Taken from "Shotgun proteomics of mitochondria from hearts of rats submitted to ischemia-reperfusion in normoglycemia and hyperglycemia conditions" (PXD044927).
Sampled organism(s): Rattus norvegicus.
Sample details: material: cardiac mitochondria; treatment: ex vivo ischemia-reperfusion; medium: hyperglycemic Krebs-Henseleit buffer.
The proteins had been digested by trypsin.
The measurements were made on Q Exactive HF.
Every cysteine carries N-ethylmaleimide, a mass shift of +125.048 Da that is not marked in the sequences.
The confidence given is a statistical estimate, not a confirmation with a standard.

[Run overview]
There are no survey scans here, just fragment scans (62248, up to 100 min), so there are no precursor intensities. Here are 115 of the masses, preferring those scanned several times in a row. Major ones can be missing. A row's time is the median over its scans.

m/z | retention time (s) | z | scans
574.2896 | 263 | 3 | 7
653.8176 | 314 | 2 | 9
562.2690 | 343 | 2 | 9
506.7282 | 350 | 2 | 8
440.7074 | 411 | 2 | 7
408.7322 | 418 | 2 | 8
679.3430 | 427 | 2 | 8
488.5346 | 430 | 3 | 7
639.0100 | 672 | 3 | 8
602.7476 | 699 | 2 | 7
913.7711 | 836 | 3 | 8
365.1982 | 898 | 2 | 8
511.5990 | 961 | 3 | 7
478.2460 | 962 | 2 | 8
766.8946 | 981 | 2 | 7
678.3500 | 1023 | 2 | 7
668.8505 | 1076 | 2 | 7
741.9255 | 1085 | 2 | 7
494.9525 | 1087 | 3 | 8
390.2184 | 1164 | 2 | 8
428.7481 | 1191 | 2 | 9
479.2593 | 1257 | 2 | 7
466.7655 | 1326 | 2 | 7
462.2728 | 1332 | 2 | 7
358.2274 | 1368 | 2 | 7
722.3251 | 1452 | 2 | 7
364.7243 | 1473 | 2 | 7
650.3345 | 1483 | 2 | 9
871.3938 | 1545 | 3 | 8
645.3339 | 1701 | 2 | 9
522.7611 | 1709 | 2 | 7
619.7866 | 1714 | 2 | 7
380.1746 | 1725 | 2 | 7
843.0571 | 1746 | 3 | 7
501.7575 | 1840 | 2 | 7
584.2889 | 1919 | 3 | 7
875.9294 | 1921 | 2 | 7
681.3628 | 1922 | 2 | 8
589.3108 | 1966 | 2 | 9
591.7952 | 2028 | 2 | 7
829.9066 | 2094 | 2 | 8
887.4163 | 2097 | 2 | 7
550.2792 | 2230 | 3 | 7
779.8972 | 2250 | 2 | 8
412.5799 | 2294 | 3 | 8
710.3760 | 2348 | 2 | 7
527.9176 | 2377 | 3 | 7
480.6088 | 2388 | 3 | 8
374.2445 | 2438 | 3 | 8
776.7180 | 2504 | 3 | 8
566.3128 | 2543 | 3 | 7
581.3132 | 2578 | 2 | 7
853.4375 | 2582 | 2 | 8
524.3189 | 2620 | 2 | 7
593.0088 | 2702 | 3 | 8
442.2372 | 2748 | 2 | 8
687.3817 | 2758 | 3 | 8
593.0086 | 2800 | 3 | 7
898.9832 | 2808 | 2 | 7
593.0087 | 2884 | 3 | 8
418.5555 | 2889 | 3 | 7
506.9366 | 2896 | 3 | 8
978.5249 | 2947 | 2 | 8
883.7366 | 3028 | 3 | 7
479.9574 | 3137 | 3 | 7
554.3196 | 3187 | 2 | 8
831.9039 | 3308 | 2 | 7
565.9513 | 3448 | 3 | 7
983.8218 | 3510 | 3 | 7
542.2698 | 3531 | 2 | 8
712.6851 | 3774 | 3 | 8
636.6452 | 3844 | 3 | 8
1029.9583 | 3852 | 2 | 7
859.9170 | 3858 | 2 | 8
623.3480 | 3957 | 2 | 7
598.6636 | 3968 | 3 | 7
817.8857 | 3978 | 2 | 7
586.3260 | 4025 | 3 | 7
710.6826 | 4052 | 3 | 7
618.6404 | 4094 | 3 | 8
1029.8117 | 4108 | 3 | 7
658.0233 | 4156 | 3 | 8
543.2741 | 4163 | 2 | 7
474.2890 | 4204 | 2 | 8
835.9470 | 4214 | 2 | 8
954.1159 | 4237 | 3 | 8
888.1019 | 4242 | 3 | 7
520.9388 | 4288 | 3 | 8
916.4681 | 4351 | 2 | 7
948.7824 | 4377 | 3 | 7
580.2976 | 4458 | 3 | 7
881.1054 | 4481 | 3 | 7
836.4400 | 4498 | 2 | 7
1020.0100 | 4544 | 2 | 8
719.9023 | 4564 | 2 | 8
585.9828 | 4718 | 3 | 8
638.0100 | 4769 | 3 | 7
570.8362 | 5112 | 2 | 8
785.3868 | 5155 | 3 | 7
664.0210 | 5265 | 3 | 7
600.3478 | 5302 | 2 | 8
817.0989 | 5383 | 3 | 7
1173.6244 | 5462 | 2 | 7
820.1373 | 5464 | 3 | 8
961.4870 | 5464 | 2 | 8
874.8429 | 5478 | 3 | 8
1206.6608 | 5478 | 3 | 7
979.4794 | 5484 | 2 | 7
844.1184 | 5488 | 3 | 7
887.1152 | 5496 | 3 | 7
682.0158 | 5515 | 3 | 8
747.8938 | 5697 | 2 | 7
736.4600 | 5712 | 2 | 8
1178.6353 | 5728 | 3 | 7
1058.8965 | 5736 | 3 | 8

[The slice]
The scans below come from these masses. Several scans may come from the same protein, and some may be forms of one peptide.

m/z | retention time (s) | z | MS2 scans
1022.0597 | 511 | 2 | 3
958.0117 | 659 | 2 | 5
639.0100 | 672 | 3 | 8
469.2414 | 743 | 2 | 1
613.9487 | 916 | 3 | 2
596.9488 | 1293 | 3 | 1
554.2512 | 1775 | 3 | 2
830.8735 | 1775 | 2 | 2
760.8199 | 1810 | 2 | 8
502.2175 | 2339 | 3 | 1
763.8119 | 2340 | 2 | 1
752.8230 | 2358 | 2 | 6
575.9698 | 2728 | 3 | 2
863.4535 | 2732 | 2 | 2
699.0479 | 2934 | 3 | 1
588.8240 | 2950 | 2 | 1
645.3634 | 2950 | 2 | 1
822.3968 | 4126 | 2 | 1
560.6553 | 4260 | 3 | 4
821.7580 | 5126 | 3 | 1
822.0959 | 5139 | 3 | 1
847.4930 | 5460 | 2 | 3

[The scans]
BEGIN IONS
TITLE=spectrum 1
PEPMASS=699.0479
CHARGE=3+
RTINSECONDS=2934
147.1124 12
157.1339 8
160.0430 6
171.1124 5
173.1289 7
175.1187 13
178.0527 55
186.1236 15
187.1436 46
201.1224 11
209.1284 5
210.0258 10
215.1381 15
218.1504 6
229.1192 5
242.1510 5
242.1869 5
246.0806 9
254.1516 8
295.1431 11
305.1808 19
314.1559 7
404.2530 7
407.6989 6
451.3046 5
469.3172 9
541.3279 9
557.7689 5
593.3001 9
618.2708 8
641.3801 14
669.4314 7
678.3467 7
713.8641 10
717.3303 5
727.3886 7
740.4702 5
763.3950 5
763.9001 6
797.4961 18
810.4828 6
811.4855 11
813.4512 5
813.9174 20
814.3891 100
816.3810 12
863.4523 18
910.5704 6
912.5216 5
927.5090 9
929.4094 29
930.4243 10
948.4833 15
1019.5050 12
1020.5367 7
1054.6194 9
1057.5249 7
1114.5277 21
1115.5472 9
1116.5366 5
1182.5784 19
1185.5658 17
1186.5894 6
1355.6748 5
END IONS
Explained peaks: y6+ (814.3891), y7+ (929.4094), y9+ (1114.5277), y15++ (813.9174), b9+ (797.4961), y16++ (863.4523), y10+ (1185.5658), GK internal (186.1236), b14++ (641.3801), y1+ (175.1187), VT internal (201.1224), y13++ (713.8641), b5+ (469.3172), y17++ (927.5090), y4+ (618.2708), y12++ (678.3467), b7+ (669.4314), y8+ (1057.5249), VT-CO internal (173.1289), y6++ (407.6989), y14++ M+1 (763.9001), b10+ (910.5704), y12+ (1355.6748), y9++ (557.7689), b8+ (740.4702), b3+ (242.1510), GI internal (171.1124), IK internal (242.1869), b5-H2O+ (451.3046), y5+ (717.3303), y14++ (763.3950)
Peptide call: AGIKVTVAGLAGKDPVQCSR 99%

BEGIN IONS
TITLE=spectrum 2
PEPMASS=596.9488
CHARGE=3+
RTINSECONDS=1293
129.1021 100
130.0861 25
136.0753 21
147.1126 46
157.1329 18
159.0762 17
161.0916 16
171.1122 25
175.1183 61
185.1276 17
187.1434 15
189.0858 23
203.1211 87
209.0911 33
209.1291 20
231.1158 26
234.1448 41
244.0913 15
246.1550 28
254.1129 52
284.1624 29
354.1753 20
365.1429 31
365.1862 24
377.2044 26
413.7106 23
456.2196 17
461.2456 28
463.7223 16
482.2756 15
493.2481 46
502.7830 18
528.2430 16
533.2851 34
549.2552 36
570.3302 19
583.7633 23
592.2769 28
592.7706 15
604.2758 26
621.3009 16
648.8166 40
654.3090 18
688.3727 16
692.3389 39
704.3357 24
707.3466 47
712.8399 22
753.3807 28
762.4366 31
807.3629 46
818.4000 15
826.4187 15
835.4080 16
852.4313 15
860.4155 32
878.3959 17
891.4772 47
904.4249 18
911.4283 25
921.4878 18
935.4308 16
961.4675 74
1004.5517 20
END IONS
Explained peaks: y1-H2O+ (129.1021), b6+ (707.3466), y5+ (493.2481), y8+ (807.3629), y1+ (147.1126), y2+ (234.1448), y7+ (692.3389), b10++ (549.2552), y6-NH3+ (604.2758), y1-NH3+ (130.0861), b8+ (911.4283), y3+ (365.1862), b14++ (712.8399), imm(Y) (136.0753), b6++ (354.1753), b8++ (456.2196), y9+ (878.3959), y6+ (621.3009), y10+ (935.4308), GAD internal (244.0913)
Peptide call: KRYSGDFGADAQGAMSK 99%
Probable second peptide in the scan: MVTGDNINTAR (2+), giving y1+ (175.1183), b2+ (231.1158), y2+ (246.1550), y4+ (461.2456), y6+ (688.3727), y8+ (860.4155), y9+ (961.4675)

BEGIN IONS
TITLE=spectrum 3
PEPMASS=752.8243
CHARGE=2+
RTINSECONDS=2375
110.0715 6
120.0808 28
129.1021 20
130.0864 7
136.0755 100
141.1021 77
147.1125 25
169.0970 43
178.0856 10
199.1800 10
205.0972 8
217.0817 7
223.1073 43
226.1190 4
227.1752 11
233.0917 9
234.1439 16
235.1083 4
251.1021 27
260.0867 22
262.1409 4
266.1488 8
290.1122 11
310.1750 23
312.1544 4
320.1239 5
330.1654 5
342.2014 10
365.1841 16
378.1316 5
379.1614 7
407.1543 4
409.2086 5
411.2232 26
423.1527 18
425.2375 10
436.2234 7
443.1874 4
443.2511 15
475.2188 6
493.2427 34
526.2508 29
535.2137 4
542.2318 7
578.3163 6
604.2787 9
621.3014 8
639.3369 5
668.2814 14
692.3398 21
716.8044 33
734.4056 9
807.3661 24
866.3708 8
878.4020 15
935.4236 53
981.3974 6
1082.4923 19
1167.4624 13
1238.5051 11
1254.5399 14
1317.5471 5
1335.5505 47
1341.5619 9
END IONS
Relative to scan 2, this peptide measures about 284.19 Da lighter. Recurring here: scan 2's y2+, y3+, y5+, y6+, y7+, y8+, y9+ and y10+. Shifted by that mass: scan 2's b6+ to 423.1527 (b4+ here).
Explained peaks: imm(Y) (136.0755), y10+ (935.4236), a2+ (223.1073), y5+ (493.2427), imm(F) (120.0808), b2+ (251.1021), y1+ (147.1125), y8+ (807.3661), SGD internal (260.0867), y7+ (692.3398), y1-H2O+ (129.1021), y11+ (1082.4923), b4+ (423.1527), y2+ (234.1439), y3+ (365.1841), y9+ (878.4020), y13+ (1254.5399), b3-H2O+ (290.1122), y14+ (1341.5619), b2-H2O+ (233.0917), y6-NH3+ (604.2787), y6+ (621.3014), FG internal (205.0972), y1-NH3+ (130.0864), y4+ (436.2234), GDF internal (320.1239), SGDF internal (407.1543)
Peptide call: YSGDFGADAQGAMSK 99%

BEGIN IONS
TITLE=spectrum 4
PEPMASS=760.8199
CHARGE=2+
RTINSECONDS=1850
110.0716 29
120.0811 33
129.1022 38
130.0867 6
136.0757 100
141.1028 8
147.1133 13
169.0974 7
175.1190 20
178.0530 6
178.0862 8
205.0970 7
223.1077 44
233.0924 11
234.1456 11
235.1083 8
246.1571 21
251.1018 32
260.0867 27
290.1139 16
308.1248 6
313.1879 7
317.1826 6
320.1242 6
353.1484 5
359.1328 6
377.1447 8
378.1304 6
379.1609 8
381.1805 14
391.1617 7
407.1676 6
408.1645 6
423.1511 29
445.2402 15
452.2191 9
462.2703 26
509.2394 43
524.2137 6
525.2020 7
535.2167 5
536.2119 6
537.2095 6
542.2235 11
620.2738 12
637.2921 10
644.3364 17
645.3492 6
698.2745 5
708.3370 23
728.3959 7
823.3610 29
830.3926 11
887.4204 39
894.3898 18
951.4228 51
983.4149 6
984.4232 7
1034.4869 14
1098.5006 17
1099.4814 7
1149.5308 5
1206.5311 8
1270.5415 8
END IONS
Against scan 3, the neutral mass is about 15.99 Da heavier. The peaks in common include scan 3's b2+, b4+, y1+ and y2+. Shifted by that mass: that scan's y3+ to 381.1805, y4+ to 452.2191, y5+ to 509.2394, y6+ to 637.2921, y7+ to 708.3370.
Explained peaks: imm(Y) (136.0757), y10+ (951.4228), a2+ (223.1077), y5+ (509.2394), y10-CH4SO+ (887.4204), y1-H2O+ (129.1022), imm(F) (120.0811), b2+ (251.1018), y8+ (823.3610), b4+ (423.1511), SGD internal (260.0867), y7+ (708.3370), y9+ (894.3898), y7-CH4SO+ (644.3364), y11+ (1098.5006), b3-H2O+ (290.1139), y5-CH4SO+ (445.2402), y3+ (381.1805), y11-CH4SO+ (1034.4869), y1+ (147.1133), y6-NH3+ (620.2738), y2+ (234.1456), b2-H2O+ (233.0924), y6+ (637.2921), y4+ (452.2191), GDFG internal (377.1447), y13+ (1270.5415), FG internal (205.0970), DFGA internal (391.1617), y1-NH3+ (130.0867), y3-CH4SO+ (317.1826), b3+ (308.1248), GDF internal (320.1242), b7+ (698.2745)
Peptide call: YSGDFGADAQGAM[Oxidation]SK 99%

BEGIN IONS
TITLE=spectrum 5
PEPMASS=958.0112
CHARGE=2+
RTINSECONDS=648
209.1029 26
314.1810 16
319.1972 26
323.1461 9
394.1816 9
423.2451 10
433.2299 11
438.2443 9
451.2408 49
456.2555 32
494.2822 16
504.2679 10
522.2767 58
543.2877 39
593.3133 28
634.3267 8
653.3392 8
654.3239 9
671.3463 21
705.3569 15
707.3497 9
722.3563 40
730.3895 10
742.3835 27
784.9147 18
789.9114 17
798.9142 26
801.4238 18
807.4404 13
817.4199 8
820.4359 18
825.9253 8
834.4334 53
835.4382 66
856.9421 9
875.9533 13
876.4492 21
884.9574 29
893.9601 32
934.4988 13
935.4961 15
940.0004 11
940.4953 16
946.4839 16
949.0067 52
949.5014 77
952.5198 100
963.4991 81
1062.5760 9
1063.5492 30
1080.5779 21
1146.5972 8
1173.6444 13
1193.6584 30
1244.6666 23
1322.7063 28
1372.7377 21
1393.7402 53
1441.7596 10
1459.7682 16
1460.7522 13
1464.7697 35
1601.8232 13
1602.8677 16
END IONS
Explained peaks: y9+ (952.5198), b9+ (963.4991), parent-NH3++ (949.5014), b8+ (835.4382), b5+ (522.2767), b16++ (834.4334), y13+ (1393.7402), parent-H2O++ (949.0067), b4+ (451.2408), b7+ (722.3563), y5+ (543.2877), y14+ (1464.7697), y17++ (893.9601), y4+ (456.2555), y11+ (1193.6584), y10-NH3+ (1063.5492), b17++ (884.9574), b6+ (593.3133), y12+ (1322.7063), y7+ (742.3835), HA internal (209.1029), b15++ (798.9142), y3+ (319.1972), b12+ (1244.6666), b13+ (1372.7377), y6+ (671.3463), y10+ (1080.5779), b17-NH3++ (876.4492), y15++ (801.4238), b15-H2O++ (789.9114), b14+ (1459.7682), a5+ (494.2822), b3+ (314.1810), y9-NH3+ (935.4961), b11+ (1173.6444), y15+ (1601.8232), a8+ (807.4404), b17-H2O++ (875.9533), b4-H2O+ (433.2299), b14-H2O+ (1441.7596), b14++ (730.3895), b5-H2O+ (504.2679), a4+ (423.2451), y6-NH3+ (654.3239), GQH internal (323.1461), GQHA internal (394.1816), y4-H2O+ (438.2443), y16-NH3++ (856.9421), y10-H2O+ (1062.5760), y6-H2O+ (653.3392), b16-NH3++ (825.9253), PLAQSH internal (634.3267)
Peptide call: KGQHAAEIQPLAQSHATK 99%

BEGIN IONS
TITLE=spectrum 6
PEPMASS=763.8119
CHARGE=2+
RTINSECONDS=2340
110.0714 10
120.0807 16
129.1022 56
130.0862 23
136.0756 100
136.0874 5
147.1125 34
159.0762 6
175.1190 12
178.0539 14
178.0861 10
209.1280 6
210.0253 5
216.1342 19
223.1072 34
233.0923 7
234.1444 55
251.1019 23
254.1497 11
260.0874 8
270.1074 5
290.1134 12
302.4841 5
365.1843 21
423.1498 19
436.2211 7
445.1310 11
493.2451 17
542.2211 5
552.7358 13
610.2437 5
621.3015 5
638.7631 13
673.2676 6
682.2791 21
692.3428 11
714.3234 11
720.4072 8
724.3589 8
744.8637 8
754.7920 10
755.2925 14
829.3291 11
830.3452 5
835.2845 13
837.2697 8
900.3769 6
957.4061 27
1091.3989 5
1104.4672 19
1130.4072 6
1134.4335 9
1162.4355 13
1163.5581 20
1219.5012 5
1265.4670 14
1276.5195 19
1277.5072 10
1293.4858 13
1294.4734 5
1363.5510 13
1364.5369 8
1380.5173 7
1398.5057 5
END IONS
Relative to scan 3, this peptide measures about 21.98 Da heavier. Shared peaks include scan 3's b4+, y1+, y2+, y3+, y4+, y5+, y6+ and y7+. Shifted by that mass: that scan's y9+ to 900.3769, y10+ to 957.4061, y11+ to 1104.4672, y13+ to 1276.5195, y14+ to 1363.5510.
Explained peaks: imm(Y) (136.0756), y1-H2O+ (129.1022), y2+ (234.1444), a2+ (223.1072), y1+ (147.1125), y10+ (957.4061), b2+ (251.1019), y1-NH3+ (130.0862), y14++ (682.2791), y3+ (365.1843), y2-H2O+ (216.1342), b4+ (423.1498), y11+ (1104.4672), y13+ (1276.5195), y5+ (493.2451), imm(F) (120.0807), parent-NH3++ (755.2925), y11++ (552.7358), b13+ (1293.4858), y14+ (1363.5510), b12+ (1162.4355), y13++ (638.7631), b8+ (835.2845), b3-H2O+ (290.1134), y7+ (692.3428), SGD internal (260.0874), y4+ (436.2211), b14+ (1380.5173), b2-H2O+ (233.0923), y9+ (900.3769), y14-H2O++ (673.2676), b11+ (1091.3989), y12+ (1219.5012), y6+ (621.3015)
Peptide call: YSGDFGADAQGAMSK, carrying a sodium ion in place of a proton (+21.982 Da) at an undetermined site 90%

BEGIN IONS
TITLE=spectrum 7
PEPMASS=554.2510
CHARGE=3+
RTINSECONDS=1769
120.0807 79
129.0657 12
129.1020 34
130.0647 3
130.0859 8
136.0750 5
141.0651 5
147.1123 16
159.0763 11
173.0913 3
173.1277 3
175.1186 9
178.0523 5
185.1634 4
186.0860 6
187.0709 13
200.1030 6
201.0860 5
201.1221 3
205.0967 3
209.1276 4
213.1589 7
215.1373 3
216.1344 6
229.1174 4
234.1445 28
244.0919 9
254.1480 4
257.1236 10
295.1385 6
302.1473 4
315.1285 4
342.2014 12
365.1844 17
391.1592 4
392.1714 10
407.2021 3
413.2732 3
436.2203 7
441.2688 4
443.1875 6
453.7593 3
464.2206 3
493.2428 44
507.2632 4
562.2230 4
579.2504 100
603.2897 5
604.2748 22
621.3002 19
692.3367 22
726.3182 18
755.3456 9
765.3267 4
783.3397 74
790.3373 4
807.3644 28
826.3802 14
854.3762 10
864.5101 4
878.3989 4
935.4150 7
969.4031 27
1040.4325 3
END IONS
Compared with scan 2, the neutral mass is about 128.09 Da lighter. Recurring here: scan 2's y2+, y3+, y5+, y6+, y7+, y8+, y9+ and y10+. Shifted by that mass, divided by the ion's charge: scan 2's b6+ to 579.2504 (b5+ here), b8+ to 783.3397 (b7+ here), b8++ to 392.1714 (b7++ here).
Explained peaks: b5+ (579.2504), imm(F) (120.0807), b7+ (783.3397), y5+ (493.2428), y1-H2O+ (129.1020), y8+ (807.3644), y2+ (234.1445), b9+ (969.4031), y7+ (692.3367), y6-NH3+ (604.2748), y6+ (621.3002), b6+ (726.3182), y3+ (365.1844), y1+ (147.1123), a8+ (826.3802), AD internal (187.0709), GA internal (129.0657), AD-CO internal (159.0763), AQG internal (257.1236), b8+ (854.3762), b7++ (392.1714), a7+ (755.3456), GAD internal (244.0919), y1-NH3+ (130.0859), y4+ (436.2203), y10+ (935.4150), AQ internal (200.1030), y2-H2O+ (216.1344), QG internal (186.0860), y6-H2O+ (603.2897), imm(Y) (136.0750), y9+ (878.3989), b5-NH3+ (562.2230), DAQ internal (315.1285), DFGA internal (391.1592), y6-H2O++ (302.1473), b7-H2O+ (765.3267), y8-NH3+ (790.3373), b4+ (464.2206), FG internal (205.0967), b10+ (1040.4325), b3+ (407.2021)
Peptide call: RYSGDFGADAQGAMSK 99%

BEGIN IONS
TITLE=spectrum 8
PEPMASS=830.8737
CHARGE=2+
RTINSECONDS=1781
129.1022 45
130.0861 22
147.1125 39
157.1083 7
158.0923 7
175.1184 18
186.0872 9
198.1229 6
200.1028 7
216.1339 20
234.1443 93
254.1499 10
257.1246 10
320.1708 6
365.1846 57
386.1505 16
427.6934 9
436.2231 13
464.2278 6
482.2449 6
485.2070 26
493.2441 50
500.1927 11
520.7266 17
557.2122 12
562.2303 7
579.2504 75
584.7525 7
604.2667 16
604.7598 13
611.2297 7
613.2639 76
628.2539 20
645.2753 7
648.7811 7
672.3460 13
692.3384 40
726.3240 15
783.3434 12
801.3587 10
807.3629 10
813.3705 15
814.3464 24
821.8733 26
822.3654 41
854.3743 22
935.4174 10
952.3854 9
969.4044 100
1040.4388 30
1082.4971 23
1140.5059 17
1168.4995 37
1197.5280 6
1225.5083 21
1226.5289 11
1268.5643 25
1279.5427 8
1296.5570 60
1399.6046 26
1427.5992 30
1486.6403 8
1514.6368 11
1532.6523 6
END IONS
Same neutral mass as scan 7, in a different charge state and at about the same time. Recurring here: scan 7's y1+, y2+, y3+, y4+, y5+, y7+, y8+ and y10+.
Explained peaks: b9+ (969.4044), y2+ (234.1443), b12++ (613.2639), b5+ (579.2504), b13+ (1296.5570), y3+ (365.1846), y5+ (493.2441), y1-H2O+ (129.1022), parent-NH3++ (822.3654), y7+ (692.3384), y1+ (147.1125), b11+ (1168.4995), b14+ (1427.5992), b10+ (1040.4388), parent-H2O++ (821.8733), b9++ (485.2070), a14+ (1399.6046), a13+ (1268.5643), y11+ (1082.4971), y1-NH3+ (130.0861), b8+ (854.3743), b12+ (1225.5083), y2-H2O+ (216.1339), a11+ (1140.5059), b10++ (520.7266), y6-NH3+ (604.2667), b6+ (726.3240), y4+ (436.2231), b12-NH3++ (604.7598), b7+ (783.3434), b15+ (1514.6368), AQG internal (257.1246), y10+ (935.4174), y8+ (807.3629), QG internal (186.0872), b8++ (427.6934), b9-NH3+ (952.3854), b13-NH3+ (1279.5427), y15-H2O+ (1486.6403), QG-CO internal (158.0923), b13++ (648.7811), b11++ (584.7525), b5-NH3+ (562.2303), AQ internal (200.1028), b4+ (464.2278), y12+ (1197.5280), b2+ (320.1708)
Peptide call: RYSGDFGADAQGAMSK 99%

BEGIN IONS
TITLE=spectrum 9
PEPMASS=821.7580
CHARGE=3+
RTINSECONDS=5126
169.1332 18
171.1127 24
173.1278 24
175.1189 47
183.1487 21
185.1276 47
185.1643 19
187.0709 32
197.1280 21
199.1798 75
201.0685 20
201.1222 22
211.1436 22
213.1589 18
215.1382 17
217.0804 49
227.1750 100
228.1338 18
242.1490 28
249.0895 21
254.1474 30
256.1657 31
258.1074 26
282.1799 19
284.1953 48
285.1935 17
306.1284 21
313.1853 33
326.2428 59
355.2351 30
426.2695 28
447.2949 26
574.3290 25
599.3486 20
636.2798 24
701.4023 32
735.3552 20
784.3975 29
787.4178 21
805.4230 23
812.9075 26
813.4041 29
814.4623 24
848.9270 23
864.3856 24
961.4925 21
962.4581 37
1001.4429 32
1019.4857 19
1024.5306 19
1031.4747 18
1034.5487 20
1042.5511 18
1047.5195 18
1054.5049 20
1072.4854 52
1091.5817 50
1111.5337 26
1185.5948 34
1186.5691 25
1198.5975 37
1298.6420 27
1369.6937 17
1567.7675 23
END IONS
Explained peaks: y9+ (1072.4854), b3+ (284.1953), y17++ (962.4581), y10+ (1185.5948), y8+ (1001.4429), IAA internal (256.1657), b4+ (355.2351), y15++ M+1 (813.4041), y14++ (784.3975), b5+ (426.2695), y11+ (1298.6420), y15++ (812.9075), y5+ (636.2798), b2+ (171.1127), y7+ (864.3856), y14+ (1567.7675), y6+ (735.3552), y19++ (1054.5049), y12+ (1369.6937)
Peptide call: GLIAAICAGPTALLAHEVGFGCK at M+1 99%

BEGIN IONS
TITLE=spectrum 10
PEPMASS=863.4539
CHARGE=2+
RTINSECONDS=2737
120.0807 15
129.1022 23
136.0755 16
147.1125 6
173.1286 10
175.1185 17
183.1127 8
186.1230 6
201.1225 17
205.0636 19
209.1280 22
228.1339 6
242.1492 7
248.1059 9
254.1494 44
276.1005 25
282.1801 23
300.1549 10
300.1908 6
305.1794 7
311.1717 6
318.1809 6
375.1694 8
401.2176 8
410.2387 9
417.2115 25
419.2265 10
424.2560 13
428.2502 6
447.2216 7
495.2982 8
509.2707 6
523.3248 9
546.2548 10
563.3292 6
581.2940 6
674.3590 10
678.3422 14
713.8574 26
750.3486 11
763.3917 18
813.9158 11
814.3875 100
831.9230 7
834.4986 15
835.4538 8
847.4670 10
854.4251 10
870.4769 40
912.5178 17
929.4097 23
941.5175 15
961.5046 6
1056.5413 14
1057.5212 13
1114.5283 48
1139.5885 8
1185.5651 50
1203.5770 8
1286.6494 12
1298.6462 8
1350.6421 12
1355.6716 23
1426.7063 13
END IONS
Relative to scan 1, this peptide measures about 369.23 Da lighter. Recurring here: that scan's y7+, y9+, y10+, y12+, y12++, y13++, y14++ and y15++.
Explained peaks: y6+ (814.3875), y10+ (1185.5651), y9+ (1114.5283), y13++ (713.8574), y7+ (929.4097), b3-H2O+ (282.1801), y12+ (1355.6716), y14++ (763.3917), b2+ (201.1225), y1+ (175.1185), b10+ (912.5178), y12++ (678.3422), y13+ (1426.7063), y15++ (813.9158), a2+ (173.1286), b5-H2O+ (410.2387), b6-H2O+ (523.3248), y11+ (1298.6462), b2-H2O+ (183.1127), AGL internal (242.1492), GK internal (186.1230), b5+ (428.2502), b3+ (300.1908), VQ internal (228.1339)
Peptide call: VTVAGLAGKDPVQCSR 99%

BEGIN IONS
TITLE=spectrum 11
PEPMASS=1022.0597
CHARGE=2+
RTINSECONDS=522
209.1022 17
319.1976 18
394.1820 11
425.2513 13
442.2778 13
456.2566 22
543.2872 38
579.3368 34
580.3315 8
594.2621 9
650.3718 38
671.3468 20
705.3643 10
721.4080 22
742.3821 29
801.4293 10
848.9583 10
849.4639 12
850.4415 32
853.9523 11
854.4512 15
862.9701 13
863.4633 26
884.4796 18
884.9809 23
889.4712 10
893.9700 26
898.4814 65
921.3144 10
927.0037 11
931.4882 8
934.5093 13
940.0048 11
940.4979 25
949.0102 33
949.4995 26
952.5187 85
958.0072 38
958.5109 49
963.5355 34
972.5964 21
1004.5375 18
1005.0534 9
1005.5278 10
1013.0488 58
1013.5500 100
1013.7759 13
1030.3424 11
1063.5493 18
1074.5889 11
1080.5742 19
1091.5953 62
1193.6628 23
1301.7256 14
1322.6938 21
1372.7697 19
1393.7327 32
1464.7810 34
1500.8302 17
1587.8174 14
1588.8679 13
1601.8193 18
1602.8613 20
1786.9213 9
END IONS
Against scan 5, the neutral mass is about 128.10 Da heavier. Shared peaks include scan 5's y10+, y11+, y12+, y13+, y14+, y15+, y15++ and y17++. Shifted by that mass: scan 5's b3+ to 442.2778 (b4+ here), b4+ to 579.3368 (b5+ here), b5+ to 650.3718 (b6+ here), b6+ to 721.4080 (b7+ here), b7+ to 850.4415 (b8+ here).
Explained peaks: parent-NH3++ (1013.5500), y9+ (952.5187), b17++ (898.4814), b10+ (1091.5953), parent-H2O++ (1013.0488), y18++ M+1 (958.5109), b6+ (650.3718), y5+ (543.2872), y18++ (958.0072), y14+ (1464.7810), b9+ (963.5355), b5+ (579.3368), b18++ (949.0102), b8+ (850.4415), y13+ (1393.7327), y7+ (742.3821), y18-NH3++ (949.4995), y17++ (893.9700), b18-NH3++ (940.4979), y11+ (1193.6628), b7+ (721.4080), y4+ (456.2566), y12+ (1322.6938), y6+ (671.3468), y10+ (1080.5742), b13+ (1372.7697), y15+ (1601.8193), y3+ (319.1976), y10-NH3+ (1063.5493), b14+ (1500.8302), HA internal (209.1022), b16-NH3++ (854.4512), b12+ (1301.7256), b16++ (862.9701), b4+ (442.2778), b4-NH3+ (425.2513), y9-H2O+ (934.5093), b16-H2O++ (853.9523), GQHA internal (394.1820), b18-H2O++ (940.0048), y15++ (801.4293), b17-H2O++ (889.4712), y17+ (1786.9213)
Peptide call: KKGQHAAEIQPLAQSHATK 99%

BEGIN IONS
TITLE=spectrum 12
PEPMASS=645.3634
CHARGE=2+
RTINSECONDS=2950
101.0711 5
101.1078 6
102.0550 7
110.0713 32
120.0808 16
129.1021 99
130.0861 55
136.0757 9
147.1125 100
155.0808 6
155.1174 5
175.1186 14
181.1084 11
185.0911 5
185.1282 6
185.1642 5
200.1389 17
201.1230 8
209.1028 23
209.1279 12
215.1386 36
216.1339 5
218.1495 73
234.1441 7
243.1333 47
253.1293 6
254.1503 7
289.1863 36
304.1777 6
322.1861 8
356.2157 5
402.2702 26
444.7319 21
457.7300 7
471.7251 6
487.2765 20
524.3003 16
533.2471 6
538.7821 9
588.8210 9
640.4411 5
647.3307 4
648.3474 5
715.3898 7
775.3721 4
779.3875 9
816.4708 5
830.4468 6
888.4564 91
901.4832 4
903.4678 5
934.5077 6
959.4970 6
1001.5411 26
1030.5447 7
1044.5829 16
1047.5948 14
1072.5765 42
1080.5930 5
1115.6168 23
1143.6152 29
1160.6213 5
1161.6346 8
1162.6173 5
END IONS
Explained peaks: y1+ (147.1125), y1-H2O+ (129.1021), b7+ (888.4564), y2+ (218.1495), y1-NH3+ (130.0861), b2+ (243.1333), b9+ (1072.5765), y3+ (289.1863), a2+ (215.1386), b10+ (1143.6152), y4+ (402.2702), b8+ (1001.5411), a10+ (1115.6168), b7++ (444.7319), y2-H2O+ (200.1389), y9++ (524.3003), a9+ (1044.5829), imm(F) (120.0808), y9+ (1047.5948), y10++ (588.8210), y2-NH3+ (201.1230), imm(E) (102.0550), y8+ (934.5077), IA internal (185.1282), imm(K) (101.1078), FR internal (304.1777), FRND internal (533.2471), b3+ (356.2157)
Peptide call: LELFRNDIAAK 99%

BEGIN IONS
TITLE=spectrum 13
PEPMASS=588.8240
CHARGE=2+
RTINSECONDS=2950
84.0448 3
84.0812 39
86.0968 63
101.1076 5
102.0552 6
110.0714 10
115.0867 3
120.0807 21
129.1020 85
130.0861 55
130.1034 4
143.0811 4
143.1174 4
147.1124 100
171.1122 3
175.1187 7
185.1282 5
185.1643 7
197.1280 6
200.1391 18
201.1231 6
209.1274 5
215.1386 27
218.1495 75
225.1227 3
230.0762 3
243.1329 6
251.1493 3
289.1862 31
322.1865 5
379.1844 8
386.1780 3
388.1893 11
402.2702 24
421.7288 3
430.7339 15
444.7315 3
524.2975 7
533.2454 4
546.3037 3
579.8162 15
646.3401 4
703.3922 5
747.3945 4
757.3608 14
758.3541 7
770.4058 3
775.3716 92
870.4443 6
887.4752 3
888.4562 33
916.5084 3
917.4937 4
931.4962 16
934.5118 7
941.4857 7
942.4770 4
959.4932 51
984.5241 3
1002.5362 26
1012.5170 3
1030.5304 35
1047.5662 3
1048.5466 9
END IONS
Compared with scan 12, this peptide measures about 113.08 Da lighter. Recurring here: that scan's y1+, y2+, y3+, y4+, y8+ and y9++. Shifted by that mass, divided by the ion's charge: scan 12's b3+ to 243.1329 (b2+ here), b7+ to 775.3716 (b6+ here), b7++ to 388.1893 (b6++ here), b8+ to 888.4562 (b7+ here), b9+ to 959.4932 (b8+ here).
Explained peaks: y1+ (147.1124), b6+ (775.3716), y1-H2O+ (129.1020), y2+ (218.1495), imm(L/I) (86.0968), y1-NH3+ (130.0861), b8+ (959.4932), imm(K-NH3) (84.0812), b9+ (1030.5304), b7+ (888.4562), y3+ (289.1862), a2+ (215.1386), a9+ (1002.5362), y4+ (402.2702), imm(F) (120.0807), y2-H2O+ (200.1391), a8+ (931.4962), parent-H2O++ (579.8162), b6-H2O+ (757.3608), b6++ (388.1893), b6-H2O++ (379.1844), y9++ (524.2975), y8+ (934.5118), b8-H2O+ (941.4857), b2+ (243.1329), y2-NH3+ (201.1231), a1+ (102.0552), b7-H2O+ (870.4443), imm(K) (101.1076), IA internal (185.1282), FRND internal (533.2454), y1-H2O+ M+1 (130.1034), AA internal (143.0811), b7++ (444.7315), imm(E-H2O) (84.0448), b2-H2O+ (225.1227), b4+ (546.3037), ND internal (230.0762), AA-CO internal (115.0867), b9-H2O+ (1012.5170), RND internal (386.1780)
Peptide call: ELFRNDIAAK 99%

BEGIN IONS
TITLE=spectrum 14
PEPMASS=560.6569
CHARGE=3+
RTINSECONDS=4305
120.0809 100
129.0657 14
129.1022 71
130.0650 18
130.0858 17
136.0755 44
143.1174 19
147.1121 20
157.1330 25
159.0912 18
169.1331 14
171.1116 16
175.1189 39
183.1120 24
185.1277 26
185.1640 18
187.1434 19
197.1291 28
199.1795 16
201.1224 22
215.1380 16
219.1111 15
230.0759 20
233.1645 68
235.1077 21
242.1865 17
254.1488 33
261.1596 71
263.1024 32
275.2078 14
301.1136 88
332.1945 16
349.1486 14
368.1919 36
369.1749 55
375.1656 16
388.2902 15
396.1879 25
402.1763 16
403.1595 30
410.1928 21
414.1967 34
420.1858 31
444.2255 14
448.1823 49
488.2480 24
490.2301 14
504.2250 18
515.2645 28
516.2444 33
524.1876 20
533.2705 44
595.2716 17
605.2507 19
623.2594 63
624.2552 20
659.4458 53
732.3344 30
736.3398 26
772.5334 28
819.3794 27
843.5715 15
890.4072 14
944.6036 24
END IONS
Explained peaks: y1-H2O+ (129.1022), b5+ (623.2594), y6+ (659.4458), y7+ (772.5334), b7-H2O+ (819.3794), b6+ (736.3398), y9+ (944.6036), b7-H2O++ (410.1928), y1+ (147.1121), b4+ (524.1876), b5-H2O+ (605.2507), y1-NH3+ (130.0858), y8+ (843.5715), y3+ (388.2902), b8-H2O+ (890.4072), y2+ (275.2078)
Peptide call: HGCTVLTALGTILKK 99%

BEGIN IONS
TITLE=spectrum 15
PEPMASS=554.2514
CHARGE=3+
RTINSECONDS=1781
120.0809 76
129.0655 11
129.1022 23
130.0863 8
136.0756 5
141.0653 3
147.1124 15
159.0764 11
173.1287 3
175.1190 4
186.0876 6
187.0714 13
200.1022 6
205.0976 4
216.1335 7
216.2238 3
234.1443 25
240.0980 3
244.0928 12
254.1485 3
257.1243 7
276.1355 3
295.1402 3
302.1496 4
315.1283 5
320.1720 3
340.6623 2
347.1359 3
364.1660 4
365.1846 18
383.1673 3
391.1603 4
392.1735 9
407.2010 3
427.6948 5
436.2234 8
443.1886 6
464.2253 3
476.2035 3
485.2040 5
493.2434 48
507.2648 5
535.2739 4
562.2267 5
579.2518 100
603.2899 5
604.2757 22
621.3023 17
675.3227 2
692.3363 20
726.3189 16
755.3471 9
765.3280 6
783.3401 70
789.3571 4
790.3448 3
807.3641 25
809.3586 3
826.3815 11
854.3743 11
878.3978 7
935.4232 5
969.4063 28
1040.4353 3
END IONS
The same neutral mass as scan 8, at another charge and at about the same time. Recurring here: that scan's y1+, y2+, y3+, y4+, y5+, y7+, y8+ and y10+.
Explained peaks: b5+ (579.2518), imm(F) (120.0809), b7+ (783.3401), y5+ (493.2434), b9+ (969.4063), y8+ (807.3641), y2+ (234.1443), y1-H2O+ (129.1022), y6-NH3+ (604.2757), y7+ (692.3363), y3+ (365.1846), y6+ (621.3023), b6+ (726.3189), y1+ (147.1124), AD internal (187.0714), GAD internal (244.0928), AD-CO internal (159.0764), a8+ (826.3815), b8+ (854.3743), GA internal (129.0655), a7+ (755.3471), b7++ (392.1735), y1-NH3+ (130.0863), y4+ (436.2234), AQG internal (257.1243), y2-H2O+ (216.1335), y9+ (878.3978), b7-H2O+ (765.3280), QG internal (186.0876), AQ internal (200.1022), imm(Y) (136.0756), y6-H2O+ (603.2899), b5-NH3+ (562.2267), DAQ internal (315.1283), b9++ (485.2040), b8++ (427.6948), y10+ (935.4232), FG internal (205.0976), y6-H2O++ (302.1496), y8-H2O+ (789.3571), DFGA internal (391.1603), b4+ (464.2253), b10+ (1040.4353), b7-H2O++ (383.1673), GAMS internal (347.1359), b3+ (407.2010), y8-NH3+ (790.3448), b2+ (320.1720), b9-H2O++ (476.2035), FGA internal (276.1355)
Peptide call: RYSGDFGADAQGAMSK 99%

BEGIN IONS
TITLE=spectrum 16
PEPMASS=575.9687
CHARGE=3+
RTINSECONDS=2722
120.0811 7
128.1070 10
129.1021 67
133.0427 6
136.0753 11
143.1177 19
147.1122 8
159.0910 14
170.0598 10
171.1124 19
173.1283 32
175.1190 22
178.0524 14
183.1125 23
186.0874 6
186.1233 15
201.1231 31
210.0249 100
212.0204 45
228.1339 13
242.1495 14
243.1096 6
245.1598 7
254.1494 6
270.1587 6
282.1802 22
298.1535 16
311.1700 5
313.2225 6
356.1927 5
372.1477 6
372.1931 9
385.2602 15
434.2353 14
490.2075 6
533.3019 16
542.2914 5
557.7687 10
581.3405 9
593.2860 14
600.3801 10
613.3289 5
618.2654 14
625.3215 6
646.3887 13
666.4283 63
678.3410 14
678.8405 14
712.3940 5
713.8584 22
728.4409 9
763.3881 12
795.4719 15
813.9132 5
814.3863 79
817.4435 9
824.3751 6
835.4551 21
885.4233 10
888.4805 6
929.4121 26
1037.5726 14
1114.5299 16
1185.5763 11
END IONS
The same neutral mass as scan 10, in a different charge state and at about the same time. The peaks in common include scan 10's y6+, y7+, y9+, y10+, y12++, y13++, y14++ and y15++.
Explained peaks: y6+ (814.3863), a2+ (173.1283), b2+ (201.1231), y7+ (929.4121), b2-H2O+ (183.1125), y13++ (713.8584), b3-H2O+ (282.1802), y1+ (175.1190), y9+ (1114.5299), AGL internal (242.1495), y10++ (593.2860), y12++ M+1 (678.8405), y4+ (618.2654), y12++ (678.3410), VAG internal (228.1339), y14++ (763.3881), y10+ (1185.5763), y9++ (557.7687), y3+ (490.2075), y15++ (813.9132)
Peptide call: VTVAGLAGKDPVQCSR 99%

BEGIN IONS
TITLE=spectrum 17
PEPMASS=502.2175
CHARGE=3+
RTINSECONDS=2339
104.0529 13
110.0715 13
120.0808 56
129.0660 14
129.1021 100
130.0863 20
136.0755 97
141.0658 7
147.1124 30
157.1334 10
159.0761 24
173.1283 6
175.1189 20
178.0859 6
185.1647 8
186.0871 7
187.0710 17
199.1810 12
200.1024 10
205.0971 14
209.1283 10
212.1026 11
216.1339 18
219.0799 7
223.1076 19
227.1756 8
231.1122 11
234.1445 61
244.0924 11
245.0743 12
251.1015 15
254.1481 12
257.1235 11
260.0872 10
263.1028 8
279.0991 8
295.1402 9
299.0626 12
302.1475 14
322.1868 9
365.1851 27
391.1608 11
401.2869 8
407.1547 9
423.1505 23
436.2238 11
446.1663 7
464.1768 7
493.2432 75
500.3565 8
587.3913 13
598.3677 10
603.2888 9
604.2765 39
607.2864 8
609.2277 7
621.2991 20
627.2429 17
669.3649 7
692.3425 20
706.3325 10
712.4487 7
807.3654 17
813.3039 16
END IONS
The same neutral mass as scan 3, at another charge. The peaks in common include that scan's y1+, y2+, y3+, y4+, y5+, y6+, y7+ and y8+.
Explained peaks: y1-H2O+ (129.1021), imm(Y) (136.0755), y5+ (493.2432), y2+ (234.1445), imm(F) (120.0808), y6-NH3+ (604.2765), y1+ (147.1124), y3+ (365.1851), AD-CO internal (159.0761), b4+ (423.1505), y7+ (692.3425), y1-NH3+ (130.0863), y6+ (621.2991), a2+ (223.1076), y2-H2O+ (216.1339), y8+ (807.3654), AD internal (187.0710), b6+ (627.2429), b8+ (813.3039), b2+ (251.1015), y6-H2O++ (302.1475), GA internal (129.0660), FG internal (205.0971), imm(M) (104.0529), y4+ (436.2238), AQG internal (257.1235), GAD internal (244.0924), DFGA internal (391.1608), SGD internal (260.0872), AQ internal (200.1024), y6-H2O+ (603.2888), SGDF internal (407.1547), DF internal (263.1028), QG internal (186.0871), MS internal (219.0799), b6-H2O+ (609.2277)
Peptide call: YSGDFGADAQGAMSK 99%

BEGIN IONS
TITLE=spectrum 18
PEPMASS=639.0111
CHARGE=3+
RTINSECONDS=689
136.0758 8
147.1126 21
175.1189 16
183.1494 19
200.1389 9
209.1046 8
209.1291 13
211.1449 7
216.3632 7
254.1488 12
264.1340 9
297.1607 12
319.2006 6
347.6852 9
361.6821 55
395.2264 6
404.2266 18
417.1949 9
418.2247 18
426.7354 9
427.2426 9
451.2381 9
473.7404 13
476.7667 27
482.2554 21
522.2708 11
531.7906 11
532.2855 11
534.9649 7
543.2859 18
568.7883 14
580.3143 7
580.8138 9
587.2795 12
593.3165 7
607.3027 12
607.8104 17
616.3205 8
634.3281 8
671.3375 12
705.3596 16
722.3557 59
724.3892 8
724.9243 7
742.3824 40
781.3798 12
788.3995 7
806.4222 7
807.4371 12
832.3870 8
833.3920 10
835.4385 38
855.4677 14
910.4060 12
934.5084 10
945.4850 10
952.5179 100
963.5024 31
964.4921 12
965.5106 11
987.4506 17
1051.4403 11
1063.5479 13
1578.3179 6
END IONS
The same neutral mass as scan 5, in a different charge state. Recurring here: scan 5's b7+, b8+, b9+, y3+, y5+, y6+, y7+ and y9+.
Explained peaks: y9+ (952.5179), b7+ (722.3557), b7++ (361.6821), y7+ (742.3824), b8+ (835.4385), b9+ (963.5024), y9++ (476.7667), y1+ (147.1126), b9++ (482.2554), PL-CO internal (183.1494), b8++ (418.2247), y5+ (543.2859), y8+ (855.4677), y10-NH3+ (1063.5479), b9-NH3++ (473.7404), b6++ (297.1607), y6+ (671.3375), b5+ (522.2708), y10-H2O++ (531.7906), y10-NH3++ (532.2855), b9-H2O+ (945.4850), y9-H2O+ (934.5084), b4+ (451.2381), PLAQSH internal (634.3281), y14-NH3++ (724.3892), HA internal (209.1046), PL internal (211.1449), b6+ (593.3165), y3+ (319.2006)
Peptide call: KGQHAAEIQPLAQSHATK 99%

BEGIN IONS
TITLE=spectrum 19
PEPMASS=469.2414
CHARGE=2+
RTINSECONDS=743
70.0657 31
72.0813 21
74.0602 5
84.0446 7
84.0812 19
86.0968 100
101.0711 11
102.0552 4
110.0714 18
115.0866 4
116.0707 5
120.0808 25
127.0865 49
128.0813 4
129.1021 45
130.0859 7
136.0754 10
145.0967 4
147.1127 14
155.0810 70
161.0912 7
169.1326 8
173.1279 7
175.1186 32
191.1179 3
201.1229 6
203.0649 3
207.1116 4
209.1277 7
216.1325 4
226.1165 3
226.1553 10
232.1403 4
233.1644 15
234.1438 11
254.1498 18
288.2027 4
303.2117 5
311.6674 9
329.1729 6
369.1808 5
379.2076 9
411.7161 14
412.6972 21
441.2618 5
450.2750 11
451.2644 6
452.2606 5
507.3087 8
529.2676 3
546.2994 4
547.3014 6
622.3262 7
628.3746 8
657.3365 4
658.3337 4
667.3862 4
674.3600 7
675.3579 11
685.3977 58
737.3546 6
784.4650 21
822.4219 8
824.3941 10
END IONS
Explained peaks: imm(L/I) (86.0968), y1+ (175.1186), imm(F) (120.0808), y7++ (412.6972), imm(K-NH3) (84.0812), y7+ (824.3941), y5++ (311.6674), y3+ (379.2076), y5+ (622.3262), a2+ (173.1279), b2+ (201.1229), y6+ (737.3546), y6++ (369.1808), y2+ (232.1403)
Peptide call: ISDDKFGR 99%

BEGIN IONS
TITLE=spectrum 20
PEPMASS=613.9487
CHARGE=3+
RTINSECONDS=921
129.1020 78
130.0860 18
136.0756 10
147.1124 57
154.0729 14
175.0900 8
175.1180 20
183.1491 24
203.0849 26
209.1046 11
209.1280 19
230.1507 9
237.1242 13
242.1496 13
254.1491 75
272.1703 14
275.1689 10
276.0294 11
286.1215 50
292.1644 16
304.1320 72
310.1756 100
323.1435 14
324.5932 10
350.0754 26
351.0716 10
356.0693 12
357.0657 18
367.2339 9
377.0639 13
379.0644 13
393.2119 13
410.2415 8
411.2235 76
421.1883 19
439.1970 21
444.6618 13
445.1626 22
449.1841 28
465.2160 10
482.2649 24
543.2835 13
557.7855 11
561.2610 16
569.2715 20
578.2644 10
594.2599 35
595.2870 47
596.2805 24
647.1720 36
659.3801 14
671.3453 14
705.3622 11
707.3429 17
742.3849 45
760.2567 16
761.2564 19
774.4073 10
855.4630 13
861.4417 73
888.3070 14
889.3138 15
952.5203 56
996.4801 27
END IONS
Compared with scan 5, this peptide measures about 75.18 Da lighter. Shared peaks include that scan's y5+, y6+, y7+ and y9+. Moved by the same mass: scan 5's b7+ to 647.1720 (b6+ here), b8+ to 760.2567 (b7+ here), b9+ to 888.3070 (b8+ here).
Explained peaks: y1-H2O+ (129.1020), y1+ (147.1124), y9+ (952.5203), y7+ (742.3849), b6+ (647.1720), y1-NH3+ (130.0860), b7+ (760.2567), b8+ M+1 (889.3138), b3+ (323.1435), b8+ (888.3070), y6+ (671.3453), y8+ (855.4630), y5+ (543.2835), b8++ (444.6618), b5+ (465.2160), y2-H2O+ (230.1507), QPLA internal (410.2415)
Peptide call: GQHAAEIQPLAQSHATK with an iron(III) ion in place of three protons (+52.911 Da); the site is not settled 90%

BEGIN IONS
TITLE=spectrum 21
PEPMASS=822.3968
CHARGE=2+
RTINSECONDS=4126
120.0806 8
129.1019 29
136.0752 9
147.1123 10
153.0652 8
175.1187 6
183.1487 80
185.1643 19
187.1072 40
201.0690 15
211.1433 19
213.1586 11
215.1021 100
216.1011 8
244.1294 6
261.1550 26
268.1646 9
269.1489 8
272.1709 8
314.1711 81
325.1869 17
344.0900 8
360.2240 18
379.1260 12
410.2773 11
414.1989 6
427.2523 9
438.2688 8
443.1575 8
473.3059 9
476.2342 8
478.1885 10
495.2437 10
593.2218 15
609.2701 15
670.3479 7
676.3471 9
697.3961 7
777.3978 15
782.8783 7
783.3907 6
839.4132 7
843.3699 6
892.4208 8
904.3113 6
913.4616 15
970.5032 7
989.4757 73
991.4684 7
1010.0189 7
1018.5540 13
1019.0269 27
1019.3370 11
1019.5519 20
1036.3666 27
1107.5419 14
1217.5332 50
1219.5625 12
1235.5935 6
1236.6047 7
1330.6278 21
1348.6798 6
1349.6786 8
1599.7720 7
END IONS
Explained peaks: b2+ (215.1021), b3+ (314.1711), y9+ (989.4757), y10+ (1217.5332), a2+ (187.1072), y1-H2O+ (129.1019), y11+ (1330.6278), VI-CO internal (185.1643), y10++ (609.2701), y7+ (777.3978), VI internal (213.1586), y9++ (495.2437), y1+ (147.1123), b4+ (427.2523), y6+ (676.3471), y8+ (892.4208), y4+ (476.2342)
Peptide call: DVVICPDTSLEEAK 99%

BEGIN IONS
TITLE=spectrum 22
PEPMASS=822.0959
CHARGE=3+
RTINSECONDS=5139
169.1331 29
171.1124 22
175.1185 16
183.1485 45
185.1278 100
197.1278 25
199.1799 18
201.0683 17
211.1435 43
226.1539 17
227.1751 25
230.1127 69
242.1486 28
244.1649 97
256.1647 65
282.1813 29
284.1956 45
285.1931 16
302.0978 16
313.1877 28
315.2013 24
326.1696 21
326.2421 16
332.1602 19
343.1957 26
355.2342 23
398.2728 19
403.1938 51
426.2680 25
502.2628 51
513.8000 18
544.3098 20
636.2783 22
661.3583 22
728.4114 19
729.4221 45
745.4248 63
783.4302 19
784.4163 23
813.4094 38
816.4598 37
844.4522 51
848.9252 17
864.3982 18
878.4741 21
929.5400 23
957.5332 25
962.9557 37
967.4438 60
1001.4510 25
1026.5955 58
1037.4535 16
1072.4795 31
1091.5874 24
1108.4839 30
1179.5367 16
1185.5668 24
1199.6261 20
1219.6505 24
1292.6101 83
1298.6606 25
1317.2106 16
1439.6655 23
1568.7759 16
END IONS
Explained peaks: b3+ (284.1956), y9+ (1072.4795), y8+ (1001.4510), y11+ (1298.6606), b5+ (426.2680), y10+ (1185.5668), b4+ (355.2342), y5+ (636.2783), b2+ (171.1124), a5+ (398.2728), y7+ (864.3982)
Peptide call: GLIAAICAGPTALLAHEVGFGCK at M+2 90%

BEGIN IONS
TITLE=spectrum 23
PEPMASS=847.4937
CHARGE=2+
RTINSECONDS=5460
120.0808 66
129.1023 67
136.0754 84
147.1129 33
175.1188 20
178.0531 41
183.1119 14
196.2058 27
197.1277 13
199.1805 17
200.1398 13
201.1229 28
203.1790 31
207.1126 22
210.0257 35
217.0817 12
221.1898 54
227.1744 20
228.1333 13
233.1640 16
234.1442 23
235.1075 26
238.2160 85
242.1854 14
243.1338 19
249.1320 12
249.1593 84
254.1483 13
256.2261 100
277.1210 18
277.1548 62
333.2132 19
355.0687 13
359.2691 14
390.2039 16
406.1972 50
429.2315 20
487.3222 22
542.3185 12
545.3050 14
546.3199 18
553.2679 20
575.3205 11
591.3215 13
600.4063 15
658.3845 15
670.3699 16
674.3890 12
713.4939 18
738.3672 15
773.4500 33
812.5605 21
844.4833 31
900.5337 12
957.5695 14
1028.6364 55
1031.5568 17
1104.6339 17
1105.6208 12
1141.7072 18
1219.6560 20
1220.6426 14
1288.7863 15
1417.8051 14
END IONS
Explained peaks: imm(Y) (136.0754), a2+ (249.1593), y1-H2O+ (129.1023), imm(F) (120.0808), b2+ (277.1548), y9+ (1028.6364), b3+ (406.1972), y1+ (147.1129), y4+ (487.3222), y7+ (812.5605), b4+ (553.2679), ISEV internal (429.2315), y10+ (1141.7072), y6+ (713.4939), LEF internal (390.2039), y5+ (600.4063), y11+ (1288.7863), y3+ (359.2691), y2-H2O+ (242.1854)
Peptide call: YLEFISEVIIQVLK 99%

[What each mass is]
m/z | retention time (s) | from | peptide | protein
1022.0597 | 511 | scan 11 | KKGQHAAEIQPLAQSHATK | Mb
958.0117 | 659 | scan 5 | KGQHAAEIQPLAQSHATK | Mb
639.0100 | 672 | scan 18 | KGQHAAEIQPLAQSHATK | Mb
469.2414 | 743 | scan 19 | ISDDKFGR | Arcn1
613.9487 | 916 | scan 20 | GQHAAEIQPLAQSHATK with an iron(III) ion in place of three protons (+52.911 Da); the site is not settled | Mb
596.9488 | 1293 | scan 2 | KRYSGDFGADAQGAMSK | Mb
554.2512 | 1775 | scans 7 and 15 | RYSGDFGADAQGAMSK | Mb
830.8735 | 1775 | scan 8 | RYSGDFGADAQGAMSK | Mb
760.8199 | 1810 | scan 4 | YSGDFGADAQGAM[Oxidation]SK | Mb
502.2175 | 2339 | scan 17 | YSGDFGADAQGAMSK | Mb
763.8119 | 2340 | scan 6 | YSGDFGADAQGAMSK plus a sodium ion in place of a proton (+21.982 Da), site not determined | Mb
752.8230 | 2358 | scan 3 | YSGDFGADAQGAMSK | Mb
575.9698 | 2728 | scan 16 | VTVAGLAGKDPVQCSR | Park7
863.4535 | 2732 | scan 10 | VTVAGLAGKDPVQCSR | Park7
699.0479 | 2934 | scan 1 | AGIKVTVAGLAGKDPVQCSR | Park7
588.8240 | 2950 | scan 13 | ELFRNDIAAK | Mb
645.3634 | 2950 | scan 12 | LELFRNDIAAK | Mb
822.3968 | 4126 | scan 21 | DVVICPDTSLEEAK | Park7
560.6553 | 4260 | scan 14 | HGCTVLTALGTILKK | Mb
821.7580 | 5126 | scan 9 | GLIAAICAGPTALLAHEVGFGCK at M+1 | Park7
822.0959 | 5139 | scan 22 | GLIAAICAGPTALLAHEVGFGCK at M+2 | Park7
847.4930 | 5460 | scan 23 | YLEFISEVIIQVLK | Mb

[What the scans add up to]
- Scans 1, 9, 10, 16, 21 and 22: 4 peptides of Parkinson disease protein 7 homolog (Park7, O88767). These scans cover residues 29-62 and 100-122 of its 189 residues.
- Scans 2, 3, 4, 5, 6, 7, 8, 11, 12, 13, 14, 15, 17, 18, 20 and 23: 10 peptides of Myoglobin (Mb, Q9QZ76). These scans cover residues 65-97, 104-134 and 136-146 of its 154 residues.